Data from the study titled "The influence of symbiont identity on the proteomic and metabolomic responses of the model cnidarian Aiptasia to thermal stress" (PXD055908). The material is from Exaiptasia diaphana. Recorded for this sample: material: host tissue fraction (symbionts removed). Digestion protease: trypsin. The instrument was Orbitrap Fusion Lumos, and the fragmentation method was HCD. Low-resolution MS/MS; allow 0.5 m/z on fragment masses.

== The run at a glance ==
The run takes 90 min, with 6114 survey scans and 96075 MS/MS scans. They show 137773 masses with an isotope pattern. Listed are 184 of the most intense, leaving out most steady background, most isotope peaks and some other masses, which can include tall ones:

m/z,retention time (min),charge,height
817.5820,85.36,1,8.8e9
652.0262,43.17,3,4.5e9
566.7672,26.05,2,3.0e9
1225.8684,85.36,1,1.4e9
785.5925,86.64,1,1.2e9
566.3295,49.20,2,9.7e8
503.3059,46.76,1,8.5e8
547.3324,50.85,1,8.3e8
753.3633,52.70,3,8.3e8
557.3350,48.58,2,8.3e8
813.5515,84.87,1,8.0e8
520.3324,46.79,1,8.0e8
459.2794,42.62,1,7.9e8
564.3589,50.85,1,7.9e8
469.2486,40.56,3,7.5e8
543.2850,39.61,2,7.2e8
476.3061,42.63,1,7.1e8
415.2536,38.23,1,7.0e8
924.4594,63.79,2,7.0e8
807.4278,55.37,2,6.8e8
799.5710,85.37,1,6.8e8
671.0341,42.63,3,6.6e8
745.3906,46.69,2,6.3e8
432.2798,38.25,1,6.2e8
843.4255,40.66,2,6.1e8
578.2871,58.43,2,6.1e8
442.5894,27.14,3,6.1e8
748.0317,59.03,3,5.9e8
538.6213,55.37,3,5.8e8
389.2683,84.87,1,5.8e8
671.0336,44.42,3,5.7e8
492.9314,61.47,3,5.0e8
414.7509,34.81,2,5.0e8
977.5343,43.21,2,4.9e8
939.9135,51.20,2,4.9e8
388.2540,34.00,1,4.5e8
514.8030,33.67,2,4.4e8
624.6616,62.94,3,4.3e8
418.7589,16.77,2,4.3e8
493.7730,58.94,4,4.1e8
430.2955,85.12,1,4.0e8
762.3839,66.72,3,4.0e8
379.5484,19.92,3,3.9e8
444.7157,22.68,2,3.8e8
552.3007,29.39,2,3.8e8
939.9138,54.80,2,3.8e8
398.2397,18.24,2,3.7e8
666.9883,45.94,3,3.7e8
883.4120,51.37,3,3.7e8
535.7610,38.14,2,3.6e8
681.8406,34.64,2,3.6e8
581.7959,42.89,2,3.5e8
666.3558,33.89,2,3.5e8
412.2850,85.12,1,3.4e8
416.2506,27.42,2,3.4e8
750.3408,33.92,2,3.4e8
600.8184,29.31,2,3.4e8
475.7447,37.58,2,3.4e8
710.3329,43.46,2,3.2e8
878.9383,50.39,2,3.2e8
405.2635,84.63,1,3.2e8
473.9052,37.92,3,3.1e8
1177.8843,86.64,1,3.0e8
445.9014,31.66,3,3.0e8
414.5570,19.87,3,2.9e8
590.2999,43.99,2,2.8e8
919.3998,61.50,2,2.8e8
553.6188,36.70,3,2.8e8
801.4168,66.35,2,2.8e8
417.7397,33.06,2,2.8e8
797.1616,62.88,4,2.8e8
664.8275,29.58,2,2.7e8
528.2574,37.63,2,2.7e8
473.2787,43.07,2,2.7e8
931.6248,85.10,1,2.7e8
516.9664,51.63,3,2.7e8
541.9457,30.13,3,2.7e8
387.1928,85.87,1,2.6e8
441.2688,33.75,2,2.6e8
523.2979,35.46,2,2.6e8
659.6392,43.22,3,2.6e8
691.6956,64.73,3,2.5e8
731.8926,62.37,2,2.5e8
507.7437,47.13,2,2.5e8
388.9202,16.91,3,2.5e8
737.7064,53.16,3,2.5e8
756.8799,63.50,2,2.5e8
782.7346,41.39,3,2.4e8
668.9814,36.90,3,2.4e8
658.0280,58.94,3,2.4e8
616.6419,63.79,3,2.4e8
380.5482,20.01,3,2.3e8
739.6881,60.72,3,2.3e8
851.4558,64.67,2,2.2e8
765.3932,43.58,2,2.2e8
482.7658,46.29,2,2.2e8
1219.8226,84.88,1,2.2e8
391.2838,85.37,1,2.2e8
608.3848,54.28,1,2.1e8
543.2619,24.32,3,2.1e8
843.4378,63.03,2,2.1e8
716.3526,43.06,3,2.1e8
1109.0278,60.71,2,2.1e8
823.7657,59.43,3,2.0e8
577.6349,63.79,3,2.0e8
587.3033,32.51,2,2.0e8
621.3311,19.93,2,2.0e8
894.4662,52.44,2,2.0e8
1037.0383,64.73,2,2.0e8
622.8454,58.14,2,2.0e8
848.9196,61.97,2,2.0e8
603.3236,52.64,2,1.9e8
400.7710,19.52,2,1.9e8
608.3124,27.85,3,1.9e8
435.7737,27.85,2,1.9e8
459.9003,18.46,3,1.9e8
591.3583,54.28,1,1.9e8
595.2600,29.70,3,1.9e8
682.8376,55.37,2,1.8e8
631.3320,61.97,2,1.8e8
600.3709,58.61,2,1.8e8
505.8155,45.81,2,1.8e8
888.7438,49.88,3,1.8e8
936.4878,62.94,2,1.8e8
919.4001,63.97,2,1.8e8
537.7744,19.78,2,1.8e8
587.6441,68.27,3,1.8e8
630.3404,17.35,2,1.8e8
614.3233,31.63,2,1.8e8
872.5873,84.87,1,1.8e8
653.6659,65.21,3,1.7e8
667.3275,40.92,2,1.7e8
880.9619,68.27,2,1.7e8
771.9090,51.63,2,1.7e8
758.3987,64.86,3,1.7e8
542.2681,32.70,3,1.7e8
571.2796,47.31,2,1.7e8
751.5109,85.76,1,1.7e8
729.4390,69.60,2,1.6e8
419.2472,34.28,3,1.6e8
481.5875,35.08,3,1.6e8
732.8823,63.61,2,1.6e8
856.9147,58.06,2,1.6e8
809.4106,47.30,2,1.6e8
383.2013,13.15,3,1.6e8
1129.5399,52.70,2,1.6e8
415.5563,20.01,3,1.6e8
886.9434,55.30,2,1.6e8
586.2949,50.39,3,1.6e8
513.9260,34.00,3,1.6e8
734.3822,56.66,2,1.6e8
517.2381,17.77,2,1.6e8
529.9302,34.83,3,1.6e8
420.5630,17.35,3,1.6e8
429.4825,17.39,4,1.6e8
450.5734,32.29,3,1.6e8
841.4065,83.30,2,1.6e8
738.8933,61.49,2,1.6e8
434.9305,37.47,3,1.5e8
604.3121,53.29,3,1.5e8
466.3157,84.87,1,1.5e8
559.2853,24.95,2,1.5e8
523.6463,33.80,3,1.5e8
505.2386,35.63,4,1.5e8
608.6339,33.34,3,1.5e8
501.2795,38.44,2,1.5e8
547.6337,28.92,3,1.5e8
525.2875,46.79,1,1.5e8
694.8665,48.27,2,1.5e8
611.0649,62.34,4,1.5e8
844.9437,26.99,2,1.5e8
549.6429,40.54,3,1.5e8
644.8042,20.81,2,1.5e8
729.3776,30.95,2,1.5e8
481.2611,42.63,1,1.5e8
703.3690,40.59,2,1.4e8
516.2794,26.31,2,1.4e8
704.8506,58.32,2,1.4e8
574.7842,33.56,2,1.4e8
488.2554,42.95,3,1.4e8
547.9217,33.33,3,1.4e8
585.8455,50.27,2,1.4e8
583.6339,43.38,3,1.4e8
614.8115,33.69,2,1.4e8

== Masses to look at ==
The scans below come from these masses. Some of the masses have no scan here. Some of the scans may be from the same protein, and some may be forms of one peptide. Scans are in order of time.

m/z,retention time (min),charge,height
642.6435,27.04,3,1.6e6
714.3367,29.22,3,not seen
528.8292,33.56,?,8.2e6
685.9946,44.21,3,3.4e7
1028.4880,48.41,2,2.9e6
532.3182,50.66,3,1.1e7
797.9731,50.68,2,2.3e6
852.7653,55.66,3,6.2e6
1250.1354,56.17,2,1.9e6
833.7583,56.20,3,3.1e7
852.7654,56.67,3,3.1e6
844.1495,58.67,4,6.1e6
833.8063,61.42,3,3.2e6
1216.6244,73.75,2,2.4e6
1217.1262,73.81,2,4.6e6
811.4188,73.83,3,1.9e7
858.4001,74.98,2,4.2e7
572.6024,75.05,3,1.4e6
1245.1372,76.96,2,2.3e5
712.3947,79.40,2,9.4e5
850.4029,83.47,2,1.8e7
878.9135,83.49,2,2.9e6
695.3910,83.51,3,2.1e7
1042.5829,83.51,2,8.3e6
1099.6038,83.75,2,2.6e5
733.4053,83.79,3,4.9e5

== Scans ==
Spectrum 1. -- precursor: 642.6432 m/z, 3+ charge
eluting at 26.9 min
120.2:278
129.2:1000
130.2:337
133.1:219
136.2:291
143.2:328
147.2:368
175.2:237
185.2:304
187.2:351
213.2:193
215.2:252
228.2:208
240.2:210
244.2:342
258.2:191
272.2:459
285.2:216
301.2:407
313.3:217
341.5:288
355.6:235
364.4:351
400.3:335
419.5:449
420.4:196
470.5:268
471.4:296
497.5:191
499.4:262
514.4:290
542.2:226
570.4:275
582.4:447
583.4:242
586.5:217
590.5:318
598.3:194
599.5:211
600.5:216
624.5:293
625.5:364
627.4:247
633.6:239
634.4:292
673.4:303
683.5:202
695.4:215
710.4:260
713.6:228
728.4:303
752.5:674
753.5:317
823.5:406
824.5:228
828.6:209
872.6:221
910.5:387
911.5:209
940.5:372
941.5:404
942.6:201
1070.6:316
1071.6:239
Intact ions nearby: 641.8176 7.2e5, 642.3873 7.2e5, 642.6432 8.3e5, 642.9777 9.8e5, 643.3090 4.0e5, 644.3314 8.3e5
Peak labels:
y1	147.2
y4	419.5
y5	582.4
y6	695.4
y7	752.5
y8	823.5
y9	910.5
y10	1070.6
b2	301.2
b3	400.3
b4	499.4
b5	570.4
b6	627.4
b7	728.4
y1-H2O	129.2
b7-H2O	710.4
Y immonium	136.2
y7 M+1	753.5
y8 M+1	824.5
y9 M+1	911.5
y10 M+1	1071.6
Peptide call: YHVVAGTQC[Carbamidomethyl]SAGLYSGQK [very high]
Protein: FAS1 domain-containing protein (A0A913XT28)

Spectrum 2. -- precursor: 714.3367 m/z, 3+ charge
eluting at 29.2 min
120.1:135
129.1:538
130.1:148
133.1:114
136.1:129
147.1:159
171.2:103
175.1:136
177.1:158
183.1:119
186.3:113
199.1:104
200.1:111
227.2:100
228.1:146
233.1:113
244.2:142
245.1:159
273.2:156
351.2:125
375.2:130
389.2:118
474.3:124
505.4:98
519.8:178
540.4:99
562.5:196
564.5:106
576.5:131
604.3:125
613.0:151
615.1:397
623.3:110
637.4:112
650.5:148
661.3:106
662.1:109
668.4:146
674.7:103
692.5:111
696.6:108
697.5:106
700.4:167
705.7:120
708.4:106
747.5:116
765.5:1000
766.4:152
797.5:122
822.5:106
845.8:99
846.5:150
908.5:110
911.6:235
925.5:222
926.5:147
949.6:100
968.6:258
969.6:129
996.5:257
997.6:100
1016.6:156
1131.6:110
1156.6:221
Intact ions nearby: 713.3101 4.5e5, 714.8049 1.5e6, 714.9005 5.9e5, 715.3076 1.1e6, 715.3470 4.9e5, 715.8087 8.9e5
Peak labels: nothing assigned
Peptide call: unidentified

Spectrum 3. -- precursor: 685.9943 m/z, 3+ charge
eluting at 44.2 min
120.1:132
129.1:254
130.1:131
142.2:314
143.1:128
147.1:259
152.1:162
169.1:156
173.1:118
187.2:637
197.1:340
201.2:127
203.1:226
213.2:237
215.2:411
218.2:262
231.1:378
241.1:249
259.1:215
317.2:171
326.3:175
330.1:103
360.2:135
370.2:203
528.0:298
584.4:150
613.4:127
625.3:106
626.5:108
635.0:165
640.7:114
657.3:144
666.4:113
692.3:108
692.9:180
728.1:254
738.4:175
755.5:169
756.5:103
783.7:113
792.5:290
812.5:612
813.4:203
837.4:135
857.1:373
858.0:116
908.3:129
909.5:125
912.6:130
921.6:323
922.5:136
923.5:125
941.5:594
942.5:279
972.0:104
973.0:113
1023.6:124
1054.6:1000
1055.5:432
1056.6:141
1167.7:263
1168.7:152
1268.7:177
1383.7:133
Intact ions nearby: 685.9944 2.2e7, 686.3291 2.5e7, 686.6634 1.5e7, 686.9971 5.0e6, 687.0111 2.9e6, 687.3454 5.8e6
Peak labels:
y1	147.1
y2	218.2
y3	317.2
y6	755.5
y7	812.5
y8	941.5
y9	1054.6
y9^2	528.0
y10	1167.7
y11	1268.7
y11^2	635.0
y12	1383.7
y12^2	692.3
y13^2	728.1
y14^2	792.5
y15^2	857.1
y16^2	921.6
y17^2	972.0
b2	215.2
y1-H2O	129.1
y2-NH3	201.2
y6-NH3	738.4
y16-H2O^2	912.6
b2-H2O	197.1
b3-H2O	326.3
a2	187.2
y10^2 or b5-H2O	584.4
y6 M+1	756.5
y7 M+1	813.4
y8 M+1	942.5
y9 M+1	1055.5
y10 M+1	1168.7
Peptide call: LTEEEADTILEGH[Carbamidomethyl]EDVAK [low]; alternatively LTEEEADTILEGHE[Carbamidomethyl]DVAK [very low]; alternatively LTEEEADTILEGHED[Carbamidomethyl]VAK [very low]
Protein: EF-hand domain-containing protein (A0A913X7K1), if the peptide is right

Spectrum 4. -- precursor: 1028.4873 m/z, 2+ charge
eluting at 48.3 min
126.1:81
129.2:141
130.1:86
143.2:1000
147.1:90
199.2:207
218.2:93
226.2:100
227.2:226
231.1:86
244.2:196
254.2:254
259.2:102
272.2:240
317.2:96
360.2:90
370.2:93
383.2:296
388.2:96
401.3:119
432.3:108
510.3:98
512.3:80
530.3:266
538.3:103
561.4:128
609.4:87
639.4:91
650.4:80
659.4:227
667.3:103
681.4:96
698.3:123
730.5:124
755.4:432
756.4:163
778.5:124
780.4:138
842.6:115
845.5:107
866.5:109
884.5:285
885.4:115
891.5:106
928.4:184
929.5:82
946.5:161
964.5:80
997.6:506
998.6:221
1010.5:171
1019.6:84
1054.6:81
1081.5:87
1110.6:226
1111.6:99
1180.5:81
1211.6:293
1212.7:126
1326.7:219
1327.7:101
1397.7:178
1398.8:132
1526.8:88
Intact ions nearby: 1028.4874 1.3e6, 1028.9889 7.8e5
Peak labels:
y1	147.1
y2	218.2
y3	317.2
y4	432.3
y5	561.4
y6	698.3
y7	755.4
y8	884.5
y9	997.6
y10	1110.6
y11	1211.6
y12	1326.7
y13	1397.7
y14	1526.8
b2	272.2
b3	401.3
b4	530.3
b5	659.4
b6	730.5
b7	845.5
b8	946.5
y1-H2O	129.2
y6-NH3	681.4
y8-H2O	866.5
b2-H2O	254.2
b3-H2O	383.2
b4-H2O	512.3
b8-H2O	928.4
a1	143.2
a2	244.2
prec-H2O^2	1019.6
y7 M+1	756.4
y8 M+1	885.4
b8-H2O M+1	929.5
y9 M+1	998.6
y10 M+1	1111.6
y11 M+1	1212.7
y12 M+1	1327.7
y13 M+1	1398.8
Peptide call: [Carbamidomethyl]-LTEEEADTILEGHEDVAK [moderate]
Protein: EF-hand domain-containing protein (A0A913X7K1), if the peptide is right

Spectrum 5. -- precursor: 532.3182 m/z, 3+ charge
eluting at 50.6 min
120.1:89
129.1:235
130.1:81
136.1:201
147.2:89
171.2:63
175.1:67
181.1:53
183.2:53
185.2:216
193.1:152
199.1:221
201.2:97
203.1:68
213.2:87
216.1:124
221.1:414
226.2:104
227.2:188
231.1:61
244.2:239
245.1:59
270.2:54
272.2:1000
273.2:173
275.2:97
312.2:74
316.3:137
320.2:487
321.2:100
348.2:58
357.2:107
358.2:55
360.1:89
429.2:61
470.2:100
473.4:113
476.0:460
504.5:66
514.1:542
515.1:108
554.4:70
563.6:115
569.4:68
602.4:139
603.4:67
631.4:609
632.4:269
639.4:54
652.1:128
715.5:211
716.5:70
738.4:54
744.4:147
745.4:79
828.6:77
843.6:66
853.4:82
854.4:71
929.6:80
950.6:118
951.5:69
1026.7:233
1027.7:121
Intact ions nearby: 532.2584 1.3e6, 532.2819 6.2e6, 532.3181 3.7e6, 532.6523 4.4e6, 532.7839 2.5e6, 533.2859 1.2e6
Peak labels:
y1	147.2
y4	473.4
y5	602.4
y6	715.5
y7	828.6
y8	929.6
y9	1026.7
y9^2	514.1
y10^2	563.6
b3	357.2
b4	470.2
b5	569.4
y1-H2O	129.1
y10-H2O^2	554.4
a2	216.1
b2-H2O or y2-H2O	226.2
y2-NH3 or b2-NH3	227.2
y2 or b2	244.2
y6 M+1	716.5
y9 M+1	1027.7
Peptide call: NELLVPTILETKPK [very high]
Protein: FAS1 domain-containing protein (A0A913XT28)

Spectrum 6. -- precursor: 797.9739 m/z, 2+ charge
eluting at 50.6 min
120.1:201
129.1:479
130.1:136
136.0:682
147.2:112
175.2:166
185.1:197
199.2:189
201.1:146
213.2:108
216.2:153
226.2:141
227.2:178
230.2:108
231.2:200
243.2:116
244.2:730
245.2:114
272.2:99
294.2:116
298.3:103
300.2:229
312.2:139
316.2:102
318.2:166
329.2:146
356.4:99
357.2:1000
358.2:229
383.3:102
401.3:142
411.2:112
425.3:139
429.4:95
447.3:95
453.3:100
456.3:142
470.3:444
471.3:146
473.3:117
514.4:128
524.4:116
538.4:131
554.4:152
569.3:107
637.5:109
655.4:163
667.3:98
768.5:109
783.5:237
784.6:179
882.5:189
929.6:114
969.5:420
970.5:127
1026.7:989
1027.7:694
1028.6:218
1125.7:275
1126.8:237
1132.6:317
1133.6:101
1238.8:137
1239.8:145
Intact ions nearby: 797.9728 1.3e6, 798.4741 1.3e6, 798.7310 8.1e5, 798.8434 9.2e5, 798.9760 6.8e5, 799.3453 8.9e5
The same neutral mass as scan 5, at another charge and at about the same time. Shared peaks include scan 5's b3, b4, b5, y1, y4, y8 and y9.
Peak labels:
y1	147.2
y4	473.3
y8	929.6
y9	1026.7
y10	1125.7
y11	1238.8
b3	357.2
b4	470.3
b5	569.3
y1-H2O	129.1
b4-NH3	453.3
a2	216.2
a3	329.2
b2-H2O or y2-H2O	226.2
y2-NH3 or b2-NH3	227.2
b2 or y2	244.2
b3 M+1	358.2
b4 M+1	471.3
y9 M+1	1027.7
y10 M+1	1126.8
Peptide call: NELLVPTILETKPK [very high]
Protein: FAS1 domain-containing protein (A0A913XT28)

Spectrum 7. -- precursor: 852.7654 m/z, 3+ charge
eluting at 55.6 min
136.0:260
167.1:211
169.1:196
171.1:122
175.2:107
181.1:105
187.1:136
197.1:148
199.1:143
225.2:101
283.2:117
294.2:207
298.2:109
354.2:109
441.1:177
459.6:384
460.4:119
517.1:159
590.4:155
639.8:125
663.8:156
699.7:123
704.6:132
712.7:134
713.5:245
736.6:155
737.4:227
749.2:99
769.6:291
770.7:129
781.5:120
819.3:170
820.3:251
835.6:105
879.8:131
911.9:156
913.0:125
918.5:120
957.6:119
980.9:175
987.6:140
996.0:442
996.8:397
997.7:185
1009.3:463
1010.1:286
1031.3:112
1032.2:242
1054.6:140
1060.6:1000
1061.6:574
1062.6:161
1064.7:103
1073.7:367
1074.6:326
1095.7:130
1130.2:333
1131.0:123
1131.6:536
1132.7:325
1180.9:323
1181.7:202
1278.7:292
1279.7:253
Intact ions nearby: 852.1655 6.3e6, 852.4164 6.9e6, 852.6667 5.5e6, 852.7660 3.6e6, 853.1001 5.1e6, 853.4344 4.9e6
Peak labels:
y1	175.2
y6	736.6
y7	835.6
y10	1060.6
y11	1131.6
y13^2	737.4
y16^2	879.8
y18^2	980.9
y19^2	1009.3
y20^2	1073.7
y21^2	1130.2
y22^2	1180.9
b2	197.1
b3	298.2
b13^2	713.5
b14^2	749.2
y20-H2O^2	1064.7
b13-H2O^2	704.6
a2	169.1
b12^2 or y12^2	639.8
y12 or b12	1278.7
Y immonium	136.0
y10 M+1	1061.6
y11 M+1	1132.7
Peptide call: VPTLEGSDVSVH[Carbamidomethyl]FAPGAVYVNNAR [moderate]
Protein: FAS1 domain-containing protein (A0A913XT28), if the peptide is right

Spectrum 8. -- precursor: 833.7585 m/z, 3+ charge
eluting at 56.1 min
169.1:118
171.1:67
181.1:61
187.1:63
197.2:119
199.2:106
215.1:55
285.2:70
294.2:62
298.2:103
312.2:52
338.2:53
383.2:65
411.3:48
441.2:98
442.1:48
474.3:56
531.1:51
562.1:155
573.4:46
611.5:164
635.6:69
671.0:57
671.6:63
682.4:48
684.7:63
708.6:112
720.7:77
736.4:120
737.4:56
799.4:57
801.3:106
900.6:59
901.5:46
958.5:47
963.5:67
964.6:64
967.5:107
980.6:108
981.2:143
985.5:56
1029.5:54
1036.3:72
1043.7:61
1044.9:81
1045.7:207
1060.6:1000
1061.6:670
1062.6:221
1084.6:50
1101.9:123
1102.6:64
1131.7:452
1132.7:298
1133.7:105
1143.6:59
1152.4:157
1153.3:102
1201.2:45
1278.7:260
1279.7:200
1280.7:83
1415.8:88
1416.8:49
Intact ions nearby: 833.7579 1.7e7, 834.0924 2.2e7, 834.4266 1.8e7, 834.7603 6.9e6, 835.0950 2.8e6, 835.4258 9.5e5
Peak labels:
y4	474.3
y5	573.4
y6	736.4
y9	963.5
y10	1060.6
y11	1131.7
y12	1278.7
y13	1415.8
y13^2	708.6
y15^2	801.3
y19^2	980.6
y20^2	1044.9
y21^2	1101.9
y22^2	1152.4
b2	197.2
b3	298.2
b4	411.3
b8	799.4
b10	985.5
b11	1084.6
b12^2	611.5
b10-H2O	967.5
y6 M+1	737.4
y10 M+1	1061.6
y11 M+1	1132.7
y12 M+1	1279.7
y13 M+1	1416.8
Peptide call: VPTLEGSDVSVHFAPGAVYVNNAR [very high]
Protein: FAS1 domain-containing protein (A0A913XT28)

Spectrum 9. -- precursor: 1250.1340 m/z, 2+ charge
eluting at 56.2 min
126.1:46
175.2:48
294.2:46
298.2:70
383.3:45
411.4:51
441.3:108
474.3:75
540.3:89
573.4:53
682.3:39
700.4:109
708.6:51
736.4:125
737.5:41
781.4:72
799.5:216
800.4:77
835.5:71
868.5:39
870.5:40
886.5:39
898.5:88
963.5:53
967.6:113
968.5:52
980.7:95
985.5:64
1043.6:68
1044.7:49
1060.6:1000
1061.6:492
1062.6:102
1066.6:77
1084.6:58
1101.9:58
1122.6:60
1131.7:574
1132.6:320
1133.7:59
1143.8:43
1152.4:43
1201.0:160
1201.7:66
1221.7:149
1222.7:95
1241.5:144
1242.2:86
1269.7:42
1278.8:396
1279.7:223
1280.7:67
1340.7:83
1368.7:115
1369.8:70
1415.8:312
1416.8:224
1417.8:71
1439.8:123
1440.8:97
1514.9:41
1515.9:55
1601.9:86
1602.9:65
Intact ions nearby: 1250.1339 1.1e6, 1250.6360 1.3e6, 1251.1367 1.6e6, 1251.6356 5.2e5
Same neutral mass as scan 8, in a different charge state and at about the same time. The peaks in common include scan 8's y9, y10, y11, y12, y13, y13^2, y19^2 and y21^2.
Peak labels:
y1	175.2
y4	474.3
y5	573.4
y6	736.4
y7	835.5
y9	963.5
y10	1060.6
y11	1131.7
y12	1278.8
y13	1415.8
y13^2	708.6
y14	1514.9
y15	1601.9
y19^2	980.7
y21^2	1101.9
y23^2	1201.0
b3	298.2
b4	411.4
b5	540.3
b8	799.5
b9	898.5
b10	985.5
b11	1084.6
b12	1221.7
b13	1368.7
b14	1439.8
y10-NH3	1043.6
b8-H2O	781.4
b10-H2O	967.6
b11-H2O	1066.6
a4	383.3
a9	870.5
a13	1340.7
y6 M+1	737.5
b8 M+1	800.4
y10-NH3 M+1	1044.7
y10 M+1	1061.6
y11 M+1	1132.6
b12 M+1	1222.7
y12 M+1	1279.7
b13 M+1	1369.8
y13 M+1	1416.8
b14 M+1	1440.8
y15 M+1	1602.9
Peptide call: VPTLEGSDVSVHFAPGAVYVNNAR [very high]
Protein: FAS1 domain-containing protein (A0A913XT28)

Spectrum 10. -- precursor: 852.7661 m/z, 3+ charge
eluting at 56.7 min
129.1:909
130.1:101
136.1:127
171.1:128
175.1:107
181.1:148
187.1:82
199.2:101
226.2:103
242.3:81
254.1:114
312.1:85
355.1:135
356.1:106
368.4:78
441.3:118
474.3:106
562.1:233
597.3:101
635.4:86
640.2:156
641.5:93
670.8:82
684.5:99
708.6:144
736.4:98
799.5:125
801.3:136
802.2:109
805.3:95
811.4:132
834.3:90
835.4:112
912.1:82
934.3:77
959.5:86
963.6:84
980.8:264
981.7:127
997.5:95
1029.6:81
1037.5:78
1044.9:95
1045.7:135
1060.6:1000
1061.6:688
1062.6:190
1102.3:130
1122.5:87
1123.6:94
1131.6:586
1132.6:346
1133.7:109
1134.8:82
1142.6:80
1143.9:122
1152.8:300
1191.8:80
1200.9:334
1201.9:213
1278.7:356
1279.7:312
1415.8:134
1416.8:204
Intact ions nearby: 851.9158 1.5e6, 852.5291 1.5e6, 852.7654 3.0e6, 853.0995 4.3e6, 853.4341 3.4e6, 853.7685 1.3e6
Relative to scan 8, the neutral mass is about 57.02 Da heavier. Shared peaks include that scan's y6, y9, y10, y11, y13, y13^2, y19^2 and y20^2. Shifted by that mass: scan 8's b2 to 254.1, b3 to 355.1.
Peak labels:
y1	175.1
y4	474.3
y6	736.4
y7	835.4
y9	963.6
y10	1060.6
y11	1131.6
y13	1415.8
y13^2	708.6
y19^2	980.8
y20^2	1044.9
y23^2	1200.9
b2	254.1
b3	355.1
b5	597.3
b11-H2O	1123.6
a1	129.1
a2	226.2
y12^2 or b12^2	640.2
y12 or b12	1278.7
Y immonium	136.1
y10 M+1	1061.6
y11 M+1	1132.6
Peptide call: [Carbamidomethyl]-VPTLEGSDVSVHFAPGAVYVNNAR [high]
Protein: FAS1 domain-containing protein (A0A913XT28)

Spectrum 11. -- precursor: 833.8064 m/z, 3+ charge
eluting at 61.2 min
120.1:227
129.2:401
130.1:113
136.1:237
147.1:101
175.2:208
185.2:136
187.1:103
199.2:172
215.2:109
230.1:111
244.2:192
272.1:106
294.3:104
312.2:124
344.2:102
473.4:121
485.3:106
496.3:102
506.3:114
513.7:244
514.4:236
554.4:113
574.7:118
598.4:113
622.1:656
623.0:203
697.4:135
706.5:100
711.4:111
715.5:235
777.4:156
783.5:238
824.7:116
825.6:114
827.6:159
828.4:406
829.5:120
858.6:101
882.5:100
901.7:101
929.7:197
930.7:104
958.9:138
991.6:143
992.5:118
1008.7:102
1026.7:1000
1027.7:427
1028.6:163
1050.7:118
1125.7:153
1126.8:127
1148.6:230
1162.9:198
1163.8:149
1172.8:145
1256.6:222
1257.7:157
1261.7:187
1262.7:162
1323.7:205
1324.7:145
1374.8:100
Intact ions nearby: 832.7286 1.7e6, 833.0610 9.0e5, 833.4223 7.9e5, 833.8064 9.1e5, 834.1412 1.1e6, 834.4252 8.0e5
Relative to scan 6, the neutral mass is about 904.46 Da heavier. The peaks in common include scan 6's y1, y4, y8, y9 and y10. Moved by the same mass: scan 6's b3 to 1261.7 (b12 here), b4 to 1374.8 (b13 here).
Peak labels:
y1	147.1
y2	244.2
y4	473.4
y6	715.5
y8	929.7
y9	1026.7
y10	1125.7
b3	272.1
b5	506.3
b8	777.4
b11	1148.6
b12	1261.7
b13	1374.8
y1-H2O	129.2
y6-H2O	697.4
a10	991.6
Y immonium	136.1
y8 M+1	930.7
y9 M+1	1027.7
y10 M+1	1126.8
b12 M+1	1262.7
Peptide call: GDVYASAIKNELLVPTILETKPK [very high]
Protein: FAS1 domain-containing protein (A0A913XT28)

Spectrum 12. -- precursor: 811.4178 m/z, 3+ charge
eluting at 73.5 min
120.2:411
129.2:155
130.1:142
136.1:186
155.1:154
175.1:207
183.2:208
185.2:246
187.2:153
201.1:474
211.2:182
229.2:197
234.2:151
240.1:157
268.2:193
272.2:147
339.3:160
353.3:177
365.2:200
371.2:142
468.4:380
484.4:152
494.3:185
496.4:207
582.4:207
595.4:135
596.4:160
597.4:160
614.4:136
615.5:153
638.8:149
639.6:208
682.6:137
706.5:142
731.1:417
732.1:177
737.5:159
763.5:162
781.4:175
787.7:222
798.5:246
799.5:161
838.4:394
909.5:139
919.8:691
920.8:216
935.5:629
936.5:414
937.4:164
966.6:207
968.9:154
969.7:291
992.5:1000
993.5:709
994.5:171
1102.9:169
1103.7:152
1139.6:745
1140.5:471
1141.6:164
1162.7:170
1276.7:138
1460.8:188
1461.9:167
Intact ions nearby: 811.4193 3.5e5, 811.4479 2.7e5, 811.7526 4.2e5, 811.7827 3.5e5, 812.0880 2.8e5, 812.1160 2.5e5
Peak labels:
y1	175.1
y4	494.3
y6	737.5
y7	838.4
y8	935.5
y8^2	468.4
y9	992.5
y10	1139.6
b2	185.2
b3	272.2
b4	371.2
b5	484.4
b8	798.5
b10	966.6
b4-H2O	353.3
b6-H2O	595.4
b8-NH3	781.4
b12-H2O	1162.7
b13-NH3	1276.7
F immonium	120.2
b8 M+1	799.5
y8 M+1	936.5
y9 M+1	993.5
y10 M+1	1140.5
Peptide call: IASVLENAPALTLFGPTNEGFDR [very high]
Protein: FAS1 domain-containing protein (A0A913XT28)

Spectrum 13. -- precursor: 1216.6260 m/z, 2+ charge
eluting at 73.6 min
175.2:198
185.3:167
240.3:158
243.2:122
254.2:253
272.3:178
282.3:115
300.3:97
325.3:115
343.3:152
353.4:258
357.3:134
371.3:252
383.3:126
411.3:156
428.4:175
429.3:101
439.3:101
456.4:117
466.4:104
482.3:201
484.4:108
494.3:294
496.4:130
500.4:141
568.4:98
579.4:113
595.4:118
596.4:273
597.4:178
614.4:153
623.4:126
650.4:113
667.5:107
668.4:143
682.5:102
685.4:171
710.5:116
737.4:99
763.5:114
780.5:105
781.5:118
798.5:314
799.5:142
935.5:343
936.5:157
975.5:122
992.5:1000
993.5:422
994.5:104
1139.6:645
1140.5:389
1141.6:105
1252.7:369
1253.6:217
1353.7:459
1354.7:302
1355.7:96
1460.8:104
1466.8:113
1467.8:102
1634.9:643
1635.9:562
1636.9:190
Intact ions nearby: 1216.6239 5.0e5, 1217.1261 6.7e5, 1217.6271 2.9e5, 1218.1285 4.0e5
The same neutral mass as scan 12, in a different charge state and at about the same time. The peaks in common include scan 12's b5, b8, y1, y4, y6, y8, y9 and y10.
Peak labels:
y1	175.2
y4	494.3
y5	623.4
y6	737.4
y8	935.5
y9	992.5
y10	1139.6
y11	1252.7
y12	1353.7
y13	1466.8
y15	1634.9
b2	185.3
b3	272.3
b4	371.3
b5	484.4
b8	798.5
y9-NH3	975.5
b3-H2O	254.2
b4-H2O	353.4
b5-H2O	466.4
b6-H2O	595.4
b6-NH3	596.4
b7-NH3	710.5
b8-H2O	780.5
b8-NH3	781.5
a4	343.3
a5	456.4
b8 M+1	799.5
y8 M+1	936.5
y9 M+1	993.5
y10 M+1	1140.5
y11 M+1	1253.6
y12 M+1	1354.7
y13 M+1	1467.8
y15 M+1	1635.9
Peptide call: IASVLENAPALTLFGPTNEGFDR [very high]
Protein: FAS1 domain-containing protein (A0A913XT28)

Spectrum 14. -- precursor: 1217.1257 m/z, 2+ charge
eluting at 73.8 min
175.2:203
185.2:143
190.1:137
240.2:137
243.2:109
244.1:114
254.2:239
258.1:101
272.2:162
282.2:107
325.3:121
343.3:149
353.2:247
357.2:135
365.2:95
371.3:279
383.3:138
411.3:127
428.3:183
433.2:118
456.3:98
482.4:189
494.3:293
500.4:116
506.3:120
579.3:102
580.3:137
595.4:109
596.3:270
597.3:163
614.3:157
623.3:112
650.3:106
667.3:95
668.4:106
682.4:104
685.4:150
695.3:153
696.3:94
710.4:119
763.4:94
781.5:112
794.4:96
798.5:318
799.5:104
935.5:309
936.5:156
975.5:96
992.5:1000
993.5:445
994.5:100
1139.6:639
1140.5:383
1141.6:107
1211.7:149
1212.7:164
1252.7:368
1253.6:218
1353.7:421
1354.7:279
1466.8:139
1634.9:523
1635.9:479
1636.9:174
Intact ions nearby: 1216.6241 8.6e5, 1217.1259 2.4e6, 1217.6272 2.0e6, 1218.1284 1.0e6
Peak labels:
y1	175.2
y4	494.3
y5	623.3
y8	935.5
y9	992.5
y10	1139.6
y11	1252.7
y12	1353.7
y13	1466.8
y15	1634.9
b2	185.2
b3	272.2
b4	371.3
b8	798.5
y9-NH3	975.5
b3-H2O	254.2
b4-H2O	353.2
b6-H2O	595.4
b7-NH3	710.4
b8-NH3	781.5
a3	244.1
a4	343.3
a5	456.3
b8 M+1	799.5
y8 M+1	936.5
y9 M+1	993.5
y10 M+1	1140.5
y11 M+1	1253.6
y12 M+1	1354.7
y15 M+1	1635.9
Peptide call: IASVLENAPALTLFGPTNEGFDR via the M+1 peak [high]
Protein: FAS1 domain-containing protein (A0A913XT28)

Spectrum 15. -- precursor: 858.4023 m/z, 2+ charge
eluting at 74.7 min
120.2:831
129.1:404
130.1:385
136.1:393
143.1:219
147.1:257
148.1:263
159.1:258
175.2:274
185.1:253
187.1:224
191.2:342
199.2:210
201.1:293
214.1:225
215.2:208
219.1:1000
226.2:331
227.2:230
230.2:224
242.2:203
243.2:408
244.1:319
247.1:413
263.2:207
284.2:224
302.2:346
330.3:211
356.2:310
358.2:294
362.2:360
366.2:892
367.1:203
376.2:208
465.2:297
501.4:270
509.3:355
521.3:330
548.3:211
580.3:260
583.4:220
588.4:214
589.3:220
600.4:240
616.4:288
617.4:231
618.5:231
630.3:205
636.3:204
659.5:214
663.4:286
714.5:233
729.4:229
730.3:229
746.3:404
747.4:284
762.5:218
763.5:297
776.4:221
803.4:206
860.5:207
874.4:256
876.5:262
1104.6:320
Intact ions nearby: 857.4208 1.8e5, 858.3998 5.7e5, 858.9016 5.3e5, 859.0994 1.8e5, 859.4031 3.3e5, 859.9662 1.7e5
Peak labels:
y1	148.1
y2	219.1
y3	366.2
y4	465.2
b4	358.2
b5	521.3
b7	763.5
b8	876.5
b10	1104.6
y2-H2O	201.1
b3-H2O	226.2
b7-NH3	746.3
a4	330.3
F immonium	120.2
Y immonium	136.1
y3 M+1	367.1
Peptide call: GSVNYNQLIDFVM[Oxidation]AE [very high]
Protein: EF-hand domain-containing protein (A0A913X7K1)

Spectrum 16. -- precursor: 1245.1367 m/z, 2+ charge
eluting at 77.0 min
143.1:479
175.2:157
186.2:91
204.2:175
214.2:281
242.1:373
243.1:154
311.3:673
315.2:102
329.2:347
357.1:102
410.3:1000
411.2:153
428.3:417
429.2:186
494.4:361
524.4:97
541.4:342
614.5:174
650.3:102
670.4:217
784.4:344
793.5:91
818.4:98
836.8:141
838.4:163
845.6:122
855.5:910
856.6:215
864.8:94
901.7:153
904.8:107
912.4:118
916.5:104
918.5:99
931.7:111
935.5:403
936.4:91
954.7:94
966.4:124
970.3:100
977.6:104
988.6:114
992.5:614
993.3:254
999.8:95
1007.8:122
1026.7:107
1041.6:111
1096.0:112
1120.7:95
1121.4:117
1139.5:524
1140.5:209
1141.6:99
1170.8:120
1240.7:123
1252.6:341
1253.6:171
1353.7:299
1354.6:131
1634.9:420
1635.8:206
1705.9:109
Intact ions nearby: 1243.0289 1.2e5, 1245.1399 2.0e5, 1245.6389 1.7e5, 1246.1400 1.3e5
Compared with scan 13, this peptide measures about 57.02 Da heavier. Shared peaks include scan 13's y1, y4, y8, y9, y10, y11, y12 and y15. Shifted by that mass: scan 13's b2 to 242.1, b3 to 329.2, b4 to 428.3, b5 to 541.4, b8 to 855.5.
Peak labels:
y1	175.2
y4	494.4
y7	838.4
y8	935.5
y9	992.5
y10	1139.5
y11	1252.6
y12	1353.7
y15	1634.9
y16	1705.9
b2	242.1
b3	329.2
b4	428.3
b5	541.4
b6	670.4
b7	784.4
b8	855.5
y8-NH3	918.5
b3-H2O	311.3
b4-H2O	410.3
b5-NH3	524.4
a1	143.1
a2	214.2
b4-H2O M+1	411.2
b8 M+1	856.6
y8 M+1	936.4
y9 M+1	993.3
y10 M+1	1140.5
y11 M+1	1253.6
y12 M+1	1354.6
y15 M+1	1635.8
Peptide call: [Carbamidomethyl]-IASVLENAPALTLFGPTNEGFDR [moderate]
Protein: FAS1 domain-containing protein (A0A913XT28), if the peptide is right

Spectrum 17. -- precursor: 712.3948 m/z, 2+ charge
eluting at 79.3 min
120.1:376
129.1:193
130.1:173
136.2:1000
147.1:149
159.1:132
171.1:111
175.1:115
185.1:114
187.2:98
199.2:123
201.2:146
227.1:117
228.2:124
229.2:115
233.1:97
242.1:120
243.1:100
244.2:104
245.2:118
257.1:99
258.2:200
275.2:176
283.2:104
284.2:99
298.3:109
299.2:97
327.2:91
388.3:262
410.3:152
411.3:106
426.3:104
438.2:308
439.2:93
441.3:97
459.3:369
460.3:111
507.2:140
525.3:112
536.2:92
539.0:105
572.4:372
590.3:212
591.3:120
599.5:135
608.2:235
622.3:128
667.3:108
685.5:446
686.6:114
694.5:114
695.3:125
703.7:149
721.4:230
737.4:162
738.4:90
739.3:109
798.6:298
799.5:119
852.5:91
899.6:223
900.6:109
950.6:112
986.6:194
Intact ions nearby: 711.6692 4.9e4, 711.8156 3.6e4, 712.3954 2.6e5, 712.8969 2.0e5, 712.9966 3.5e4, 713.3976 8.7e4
Peak labels:
y1	147.1
y3	388.3
y4	459.3
y5	572.4
y6	685.5
y7	798.6
y8	899.6
y9	986.6
b3	438.2
b4	525.3
b6	739.3
b7	852.5
y1-H2O	129.1
b4-H2O	507.2
b5-H2O	608.2
b6-H2O	721.4
a3	410.3
b2-H2O or y2-H2O	257.1
b2-NH3 or y2-NH3	258.2
y2 or b2	275.2
prec-H2O^2	703.7
Y immonium	136.2
b3 M+1	439.2
y4 M+1	460.3
y6 M+1	686.6
y7 M+1	799.5
y8 M+1	900.6
Peptide call: [Gln->pyro-Glu]-QYYSTLLLALQK [very high]
Protein: FAS1 domain-containing protein (A0A913XT28)

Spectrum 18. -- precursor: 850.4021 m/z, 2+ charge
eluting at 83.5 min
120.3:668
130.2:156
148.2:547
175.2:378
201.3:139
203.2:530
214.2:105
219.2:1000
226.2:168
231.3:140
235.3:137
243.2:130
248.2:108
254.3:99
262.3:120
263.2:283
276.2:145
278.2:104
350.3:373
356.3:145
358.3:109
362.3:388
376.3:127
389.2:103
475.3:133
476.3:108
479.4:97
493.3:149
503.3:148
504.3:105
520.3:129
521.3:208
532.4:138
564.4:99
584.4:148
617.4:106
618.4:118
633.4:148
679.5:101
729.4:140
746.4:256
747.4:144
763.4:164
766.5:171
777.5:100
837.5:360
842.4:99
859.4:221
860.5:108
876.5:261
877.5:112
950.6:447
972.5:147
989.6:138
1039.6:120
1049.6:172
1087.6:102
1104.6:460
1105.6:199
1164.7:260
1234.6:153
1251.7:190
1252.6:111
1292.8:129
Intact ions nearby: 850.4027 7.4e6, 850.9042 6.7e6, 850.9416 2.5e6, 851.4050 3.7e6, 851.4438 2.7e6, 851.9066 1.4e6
Relative to scan 15, this peptide measures about 16.00 Da lighter. The peaks in common include scan 15's b4, b5, b7, b8, b10, y1 and y2. Moved by the same mass: that scan's y3 to 350.3.
Peak labels:
y1	148.2
y2	219.2
y3	350.3
b4	358.3
b5	521.3
b7	763.4
b8	876.5
b9	989.6
b10	1104.6
b11	1251.7
b3-H2O	226.2
b5-H2O	503.3
b6-H2O	617.4
b6-NH3	618.4
b7-NH3	746.4
b8-NH3	859.4
b9-NH3	972.5
b10-NH3	1087.6
b11-NH3	1234.6
a5	493.3
F immonium	120.3
b7-NH3 M+1	747.4
b8-NH3 M+1	860.5
b8 M+1	877.5
b10 M+1	1105.6
b11 M+1	1252.6
Peptide call: GSVNYNQLIDFVMAE [very high]
Protein: EF-hand domain-containing protein (A0A913X7K1)

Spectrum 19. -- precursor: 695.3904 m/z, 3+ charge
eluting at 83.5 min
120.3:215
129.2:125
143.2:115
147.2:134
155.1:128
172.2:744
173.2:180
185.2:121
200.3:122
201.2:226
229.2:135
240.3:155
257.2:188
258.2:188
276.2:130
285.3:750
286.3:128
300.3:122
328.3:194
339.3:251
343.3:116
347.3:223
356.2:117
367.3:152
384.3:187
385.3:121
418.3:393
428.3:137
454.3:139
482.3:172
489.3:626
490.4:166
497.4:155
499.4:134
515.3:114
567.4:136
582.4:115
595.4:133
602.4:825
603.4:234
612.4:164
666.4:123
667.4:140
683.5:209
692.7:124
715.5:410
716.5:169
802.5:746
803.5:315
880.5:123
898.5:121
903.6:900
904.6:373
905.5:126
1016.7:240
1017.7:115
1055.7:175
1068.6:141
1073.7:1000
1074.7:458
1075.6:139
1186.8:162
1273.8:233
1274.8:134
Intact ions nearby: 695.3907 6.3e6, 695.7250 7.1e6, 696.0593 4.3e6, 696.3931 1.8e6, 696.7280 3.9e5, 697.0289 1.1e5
Peak labels:
y1	147.2
y2	276.2
y3	347.3
y4	418.3
y5	489.3
y6	602.4
y7	715.5
y8	802.5
y9	903.6
y10	1016.7
y11	1073.7
y12	1186.8
y13	1273.8
b2	172.2
b3	285.3
b4	384.3
b5	499.4
b6	612.4
b7	683.5
b9	898.5
b11	1068.6
y1-H2O	129.2
y11-H2O	1055.7
b2-NH3	155.1
b4-NH3	367.3
b5-NH3	482.3
b6-NH3	595.4
b7-NH3	666.4
b9-H2O	880.5
b10-H2O^2	497.4
b12-H2O^2	582.4
a3	257.2
y5 M+1	490.4
y6 M+1	603.4
y7 M+1	716.5
y8 M+1	803.5
y9 M+1	904.6
y10 M+1	1017.7
y11 M+1	1074.7
y13 M+1	1274.8
Peptide call: GNLVDLAQSLGLTSLIAAAEK [very high]
Protein: FAS1 domain-containing protein (A0A913XT28)

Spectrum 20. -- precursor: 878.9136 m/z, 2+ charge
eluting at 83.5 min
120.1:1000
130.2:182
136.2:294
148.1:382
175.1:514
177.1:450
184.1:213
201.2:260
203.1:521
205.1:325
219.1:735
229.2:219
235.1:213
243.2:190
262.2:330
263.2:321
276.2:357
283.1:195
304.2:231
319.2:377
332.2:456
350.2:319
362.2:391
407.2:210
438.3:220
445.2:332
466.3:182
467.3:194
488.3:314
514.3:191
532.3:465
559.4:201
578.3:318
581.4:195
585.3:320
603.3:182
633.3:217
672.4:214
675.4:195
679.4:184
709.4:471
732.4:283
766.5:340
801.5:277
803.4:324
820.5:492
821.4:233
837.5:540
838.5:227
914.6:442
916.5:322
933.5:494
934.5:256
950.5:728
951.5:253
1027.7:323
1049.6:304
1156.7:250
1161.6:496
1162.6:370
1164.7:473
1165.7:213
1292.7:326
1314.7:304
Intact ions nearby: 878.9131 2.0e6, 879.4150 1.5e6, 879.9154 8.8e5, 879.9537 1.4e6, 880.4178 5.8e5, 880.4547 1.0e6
Peak labels:
y1	148.1
y2	219.1
y3	350.2
b5	578.3
b7	820.5
b8	933.5
b10	1161.6
y1-H2O	130.2
y2-H2O	201.2
b2-H2O	184.1
b3-H2O	283.1
b6-NH3	675.4
F immonium	120.1
Y immonium	136.2
b7 M+1	821.4
b8 M+1	934.5
b10 M+1	1162.6
Peptide call: [Carbamidomethyl]-GSVNYNQLIDFVMAE [low]
Protein: EF-hand domain-containing protein (A0A913X7K1), if the peptide is right

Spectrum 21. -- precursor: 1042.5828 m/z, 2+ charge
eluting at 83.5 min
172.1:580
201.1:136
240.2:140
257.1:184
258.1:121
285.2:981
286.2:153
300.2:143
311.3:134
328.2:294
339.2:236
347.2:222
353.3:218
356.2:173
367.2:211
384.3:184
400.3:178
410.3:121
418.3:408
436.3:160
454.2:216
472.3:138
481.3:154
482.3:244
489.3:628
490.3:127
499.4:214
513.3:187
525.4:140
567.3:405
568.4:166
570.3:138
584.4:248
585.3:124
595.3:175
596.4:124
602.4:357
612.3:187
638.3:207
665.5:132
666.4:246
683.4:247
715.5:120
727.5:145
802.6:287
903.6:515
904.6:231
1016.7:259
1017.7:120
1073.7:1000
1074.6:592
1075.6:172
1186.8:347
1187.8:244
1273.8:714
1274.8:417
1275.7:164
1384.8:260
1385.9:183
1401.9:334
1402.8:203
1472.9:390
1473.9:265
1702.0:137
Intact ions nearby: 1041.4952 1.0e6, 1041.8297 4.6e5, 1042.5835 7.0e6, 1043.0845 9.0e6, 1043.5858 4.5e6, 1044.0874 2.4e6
Same neutral mass as scan 19, at another charge and at about the same time. The peaks in common include scan 19's y6, y7, y8, y9, y10, y11, y12 and y13.
Peak labels:
y3	347.2
y4	418.3
y5	489.3
y6	602.4
y7	715.5
y8	802.6
y9	903.6
y10	1016.7
y11	1073.7
y12	1186.8
y13	1273.8
y14	1401.9
y15	1472.9
b2	172.1
b3	285.2
b4	384.3
b5	499.4
b6	612.3
b7	683.4
y4-H2O	400.3
y5-NH3	472.3
y14-NH3	1384.8
b4-NH3	367.2
b5-H2O	481.3
b5-NH3	482.3
b6-NH3	595.3
b7-H2O	665.5
b7-NH3	666.4
a3	257.1
a4	356.2
a6 or y6-H2O	584.4
y5 M+1	490.3
y9 M+1	904.6
y10 M+1	1017.7
y11 M+1	1074.6
y12 M+1	1187.8
y13 M+1	1274.8
y14-NH3 M+1	1385.9
y14 M+1	1402.8
y15 M+1	1473.9
Peptide call: GNLVDLAQSLGLTSLIAAAEK [very high]
Protein: FAS1 domain-containing protein (A0A913XT28)

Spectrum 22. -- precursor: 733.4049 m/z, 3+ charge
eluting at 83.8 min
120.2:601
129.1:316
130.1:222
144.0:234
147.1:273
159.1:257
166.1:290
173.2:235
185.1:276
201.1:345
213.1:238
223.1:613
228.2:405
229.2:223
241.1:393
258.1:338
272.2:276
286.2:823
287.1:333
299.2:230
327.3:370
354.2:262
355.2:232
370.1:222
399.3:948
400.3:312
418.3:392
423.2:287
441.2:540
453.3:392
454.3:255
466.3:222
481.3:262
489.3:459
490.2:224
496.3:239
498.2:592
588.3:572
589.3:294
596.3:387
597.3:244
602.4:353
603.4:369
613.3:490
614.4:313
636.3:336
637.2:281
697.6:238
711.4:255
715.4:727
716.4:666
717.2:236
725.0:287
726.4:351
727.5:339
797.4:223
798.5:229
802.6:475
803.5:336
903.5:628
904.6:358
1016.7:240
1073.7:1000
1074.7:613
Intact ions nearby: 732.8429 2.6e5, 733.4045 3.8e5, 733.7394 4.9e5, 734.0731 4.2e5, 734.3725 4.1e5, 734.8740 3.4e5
Compared with scan 21, the neutral mass is about 114.04 Da heavier. Recurring here: scan 21's y4, y5, y6, y7, y8, y9, y10 and y11. Moved by the same mass: scan 21's b2 to 286.2 (b3 here), b3 to 399.3 (b4 here), b4 to 498.2 (b5 here), b5 to 613.3 (b6 here), b6 to 726.4 (b7 here).
Peak labels:
y1	147.1
y4	418.3
y5	489.3
y6	602.4
y7	715.4
y8	802.6
y9	903.5
y10	1016.7
y11	1073.7
b3	286.2
b4	399.3
b5	498.2
b6	613.3
b7	726.4
b8	797.4
y1-H2O	129.1
b5-NH3	481.3
b6-NH3	596.3
a2	144.0
a3	258.1
b4 M+1	400.3
y9 M+1	904.6
y11 M+1	1074.7
Peptide call: NGNLVDLAQSLGLTSLIAAAEK [very high]
Protein: FAS1 domain-containing protein (A0A913XT28)

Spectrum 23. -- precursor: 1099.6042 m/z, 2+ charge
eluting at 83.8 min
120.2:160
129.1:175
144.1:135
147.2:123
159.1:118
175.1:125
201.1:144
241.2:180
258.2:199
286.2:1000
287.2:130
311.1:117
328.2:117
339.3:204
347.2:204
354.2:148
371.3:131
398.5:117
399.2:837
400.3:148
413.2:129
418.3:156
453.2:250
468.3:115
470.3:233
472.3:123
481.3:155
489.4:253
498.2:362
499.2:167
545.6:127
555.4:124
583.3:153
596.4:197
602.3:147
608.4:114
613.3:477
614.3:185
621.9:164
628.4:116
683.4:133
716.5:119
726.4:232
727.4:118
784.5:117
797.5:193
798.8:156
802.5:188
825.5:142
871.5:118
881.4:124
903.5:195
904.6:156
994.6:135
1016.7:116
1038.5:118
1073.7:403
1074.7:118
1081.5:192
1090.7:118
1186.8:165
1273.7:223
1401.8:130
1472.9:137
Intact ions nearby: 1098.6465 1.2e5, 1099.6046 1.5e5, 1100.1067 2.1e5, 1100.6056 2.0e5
The same neutral mass as scan 22, in a different charge state and at about the same time. Shared peaks include scan 22's y1, y4, y5, y6, y8, y9, y10 and y11.
Peak labels:
y1	147.2
y3	347.2
y4	418.3
y5	489.4
y6	602.3
y8	802.5
y9	903.5
y10	1016.7
y11	1073.7
y12	1186.8
y13	1273.7
y14	1401.8
y15	1472.9
b3	286.2
b4	399.2
b5	498.2
b6	613.3
b7	726.4
b8	797.5
y1-H2O	129.1
y5-NH3	472.3
b5-NH3	481.3
b6-NH3	596.4
b10-H2O	994.6
a2	144.1
a4	371.3
a5	470.3
a3 or y2-H2O	258.2
y8-H2O or y16-H2O^2	784.5
prec-H2O^2	1090.7
b6 M+1	614.3
b7 M+1	727.4
y11 M+1	1074.7
Peptide call: NGNLVDLAQSLGLTSLIAAAEK [very high]
Protein: FAS1 domain-containing protein (A0A913XT28)

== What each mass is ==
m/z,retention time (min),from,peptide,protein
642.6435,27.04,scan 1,YHVVAGTQC[Carbamidomethyl]SAGLYSGQK,FAS1 domain-containing protein (A0A913XT28)
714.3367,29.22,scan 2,unknown,-
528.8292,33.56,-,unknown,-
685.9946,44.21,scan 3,LTEEEADTILEGH[Carbamidomethyl]EDVAK (uncertain),"EF-hand domain-containing protein (A0A913X7K1), if the peptide is right"
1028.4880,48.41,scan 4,[Carbamidomethyl]-LTEEEADTILEGHEDVAK (uncertain),"EF-hand domain-containing protein (A0A913X7K1), if the peptide is right"
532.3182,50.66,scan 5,NELLVPTILETKPK,FAS1 domain-containing protein (A0A913XT28)
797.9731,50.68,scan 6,NELLVPTILETKPK,FAS1 domain-containing protein (A0A913XT28)
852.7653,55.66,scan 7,VPTLEGSDVSVH[Carbamidomethyl]FAPGAVYVNNAR (uncertain),"FAS1 domain-containing protein (A0A913XT28), if the peptide is right"
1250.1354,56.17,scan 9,VPTLEGSDVSVHFAPGAVYVNNAR,FAS1 domain-containing protein (A0A913XT28)
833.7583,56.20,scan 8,VPTLEGSDVSVHFAPGAVYVNNAR,FAS1 domain-containing protein (A0A913XT28)
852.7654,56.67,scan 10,[Carbamidomethyl]-VPTLEGSDVSVHFAPGAVYVNNAR,FAS1 domain-containing protein (A0A913XT28)
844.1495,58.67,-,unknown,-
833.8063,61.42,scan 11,GDVYASAIKNELLVPTILETKPK,FAS1 domain-containing protein (A0A913XT28)
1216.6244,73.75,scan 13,IASVLENAPALTLFGPTNEGFDR,FAS1 domain-containing protein (A0A913XT28)
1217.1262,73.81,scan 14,IASVLENAPALTLFGPTNEGFDR via the M+1 peak,FAS1 domain-containing protein (A0A913XT28)
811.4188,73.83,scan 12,IASVLENAPALTLFGPTNEGFDR,FAS1 domain-containing protein (A0A913XT28)
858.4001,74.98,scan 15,GSVNYNQLIDFVM[Oxidation]AE,EF-hand domain-containing protein (A0A913X7K1)
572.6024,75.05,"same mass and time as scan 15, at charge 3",GSVNYNQLIDFVM[Oxidation]AE,EF-hand domain-containing protein (A0A913X7K1)
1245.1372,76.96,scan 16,[Carbamidomethyl]-IASVLENAPALTLFGPTNEGFDR (uncertain),"FAS1 domain-containing protein (A0A913XT28), if the peptide is right"
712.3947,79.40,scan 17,[Gln->pyro-Glu]-QYYSTLLLALQK,FAS1 domain-containing protein (A0A913XT28)
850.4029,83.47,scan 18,GSVNYNQLIDFVMAE,EF-hand domain-containing protein (A0A913X7K1)
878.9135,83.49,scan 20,[Carbamidomethyl]-GSVNYNQLIDFVMAE (only a guess),"EF-hand domain-containing protein (A0A913X7K1), if the peptide is right"
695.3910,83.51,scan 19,GNLVDLAQSLGLTSLIAAAEK,FAS1 domain-containing protein (A0A913XT28)
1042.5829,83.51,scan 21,GNLVDLAQSLGLTSLIAAAEK,FAS1 domain-containing protein (A0A913XT28)
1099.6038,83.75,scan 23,NGNLVDLAQSLGLTSLIAAAEK,FAS1 domain-containing protein (A0A913XT28)
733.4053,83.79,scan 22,NGNLVDLAQSLGLTSLIAAAEK,FAS1 domain-containing protein (A0A913XT28)

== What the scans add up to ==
- Scans 1, 5, 6, 8, 9, 10, 11, 12, 13, 14, 17, 19, 21, 22 and 23: 8 peptides of FAS1 domain-containing protein (A0A913XT28). These scans cover residues 36-57, 60-82, 108-130, 189-200 and 247-288 of its 315 residues. Scans 7 and 16 may belong here too.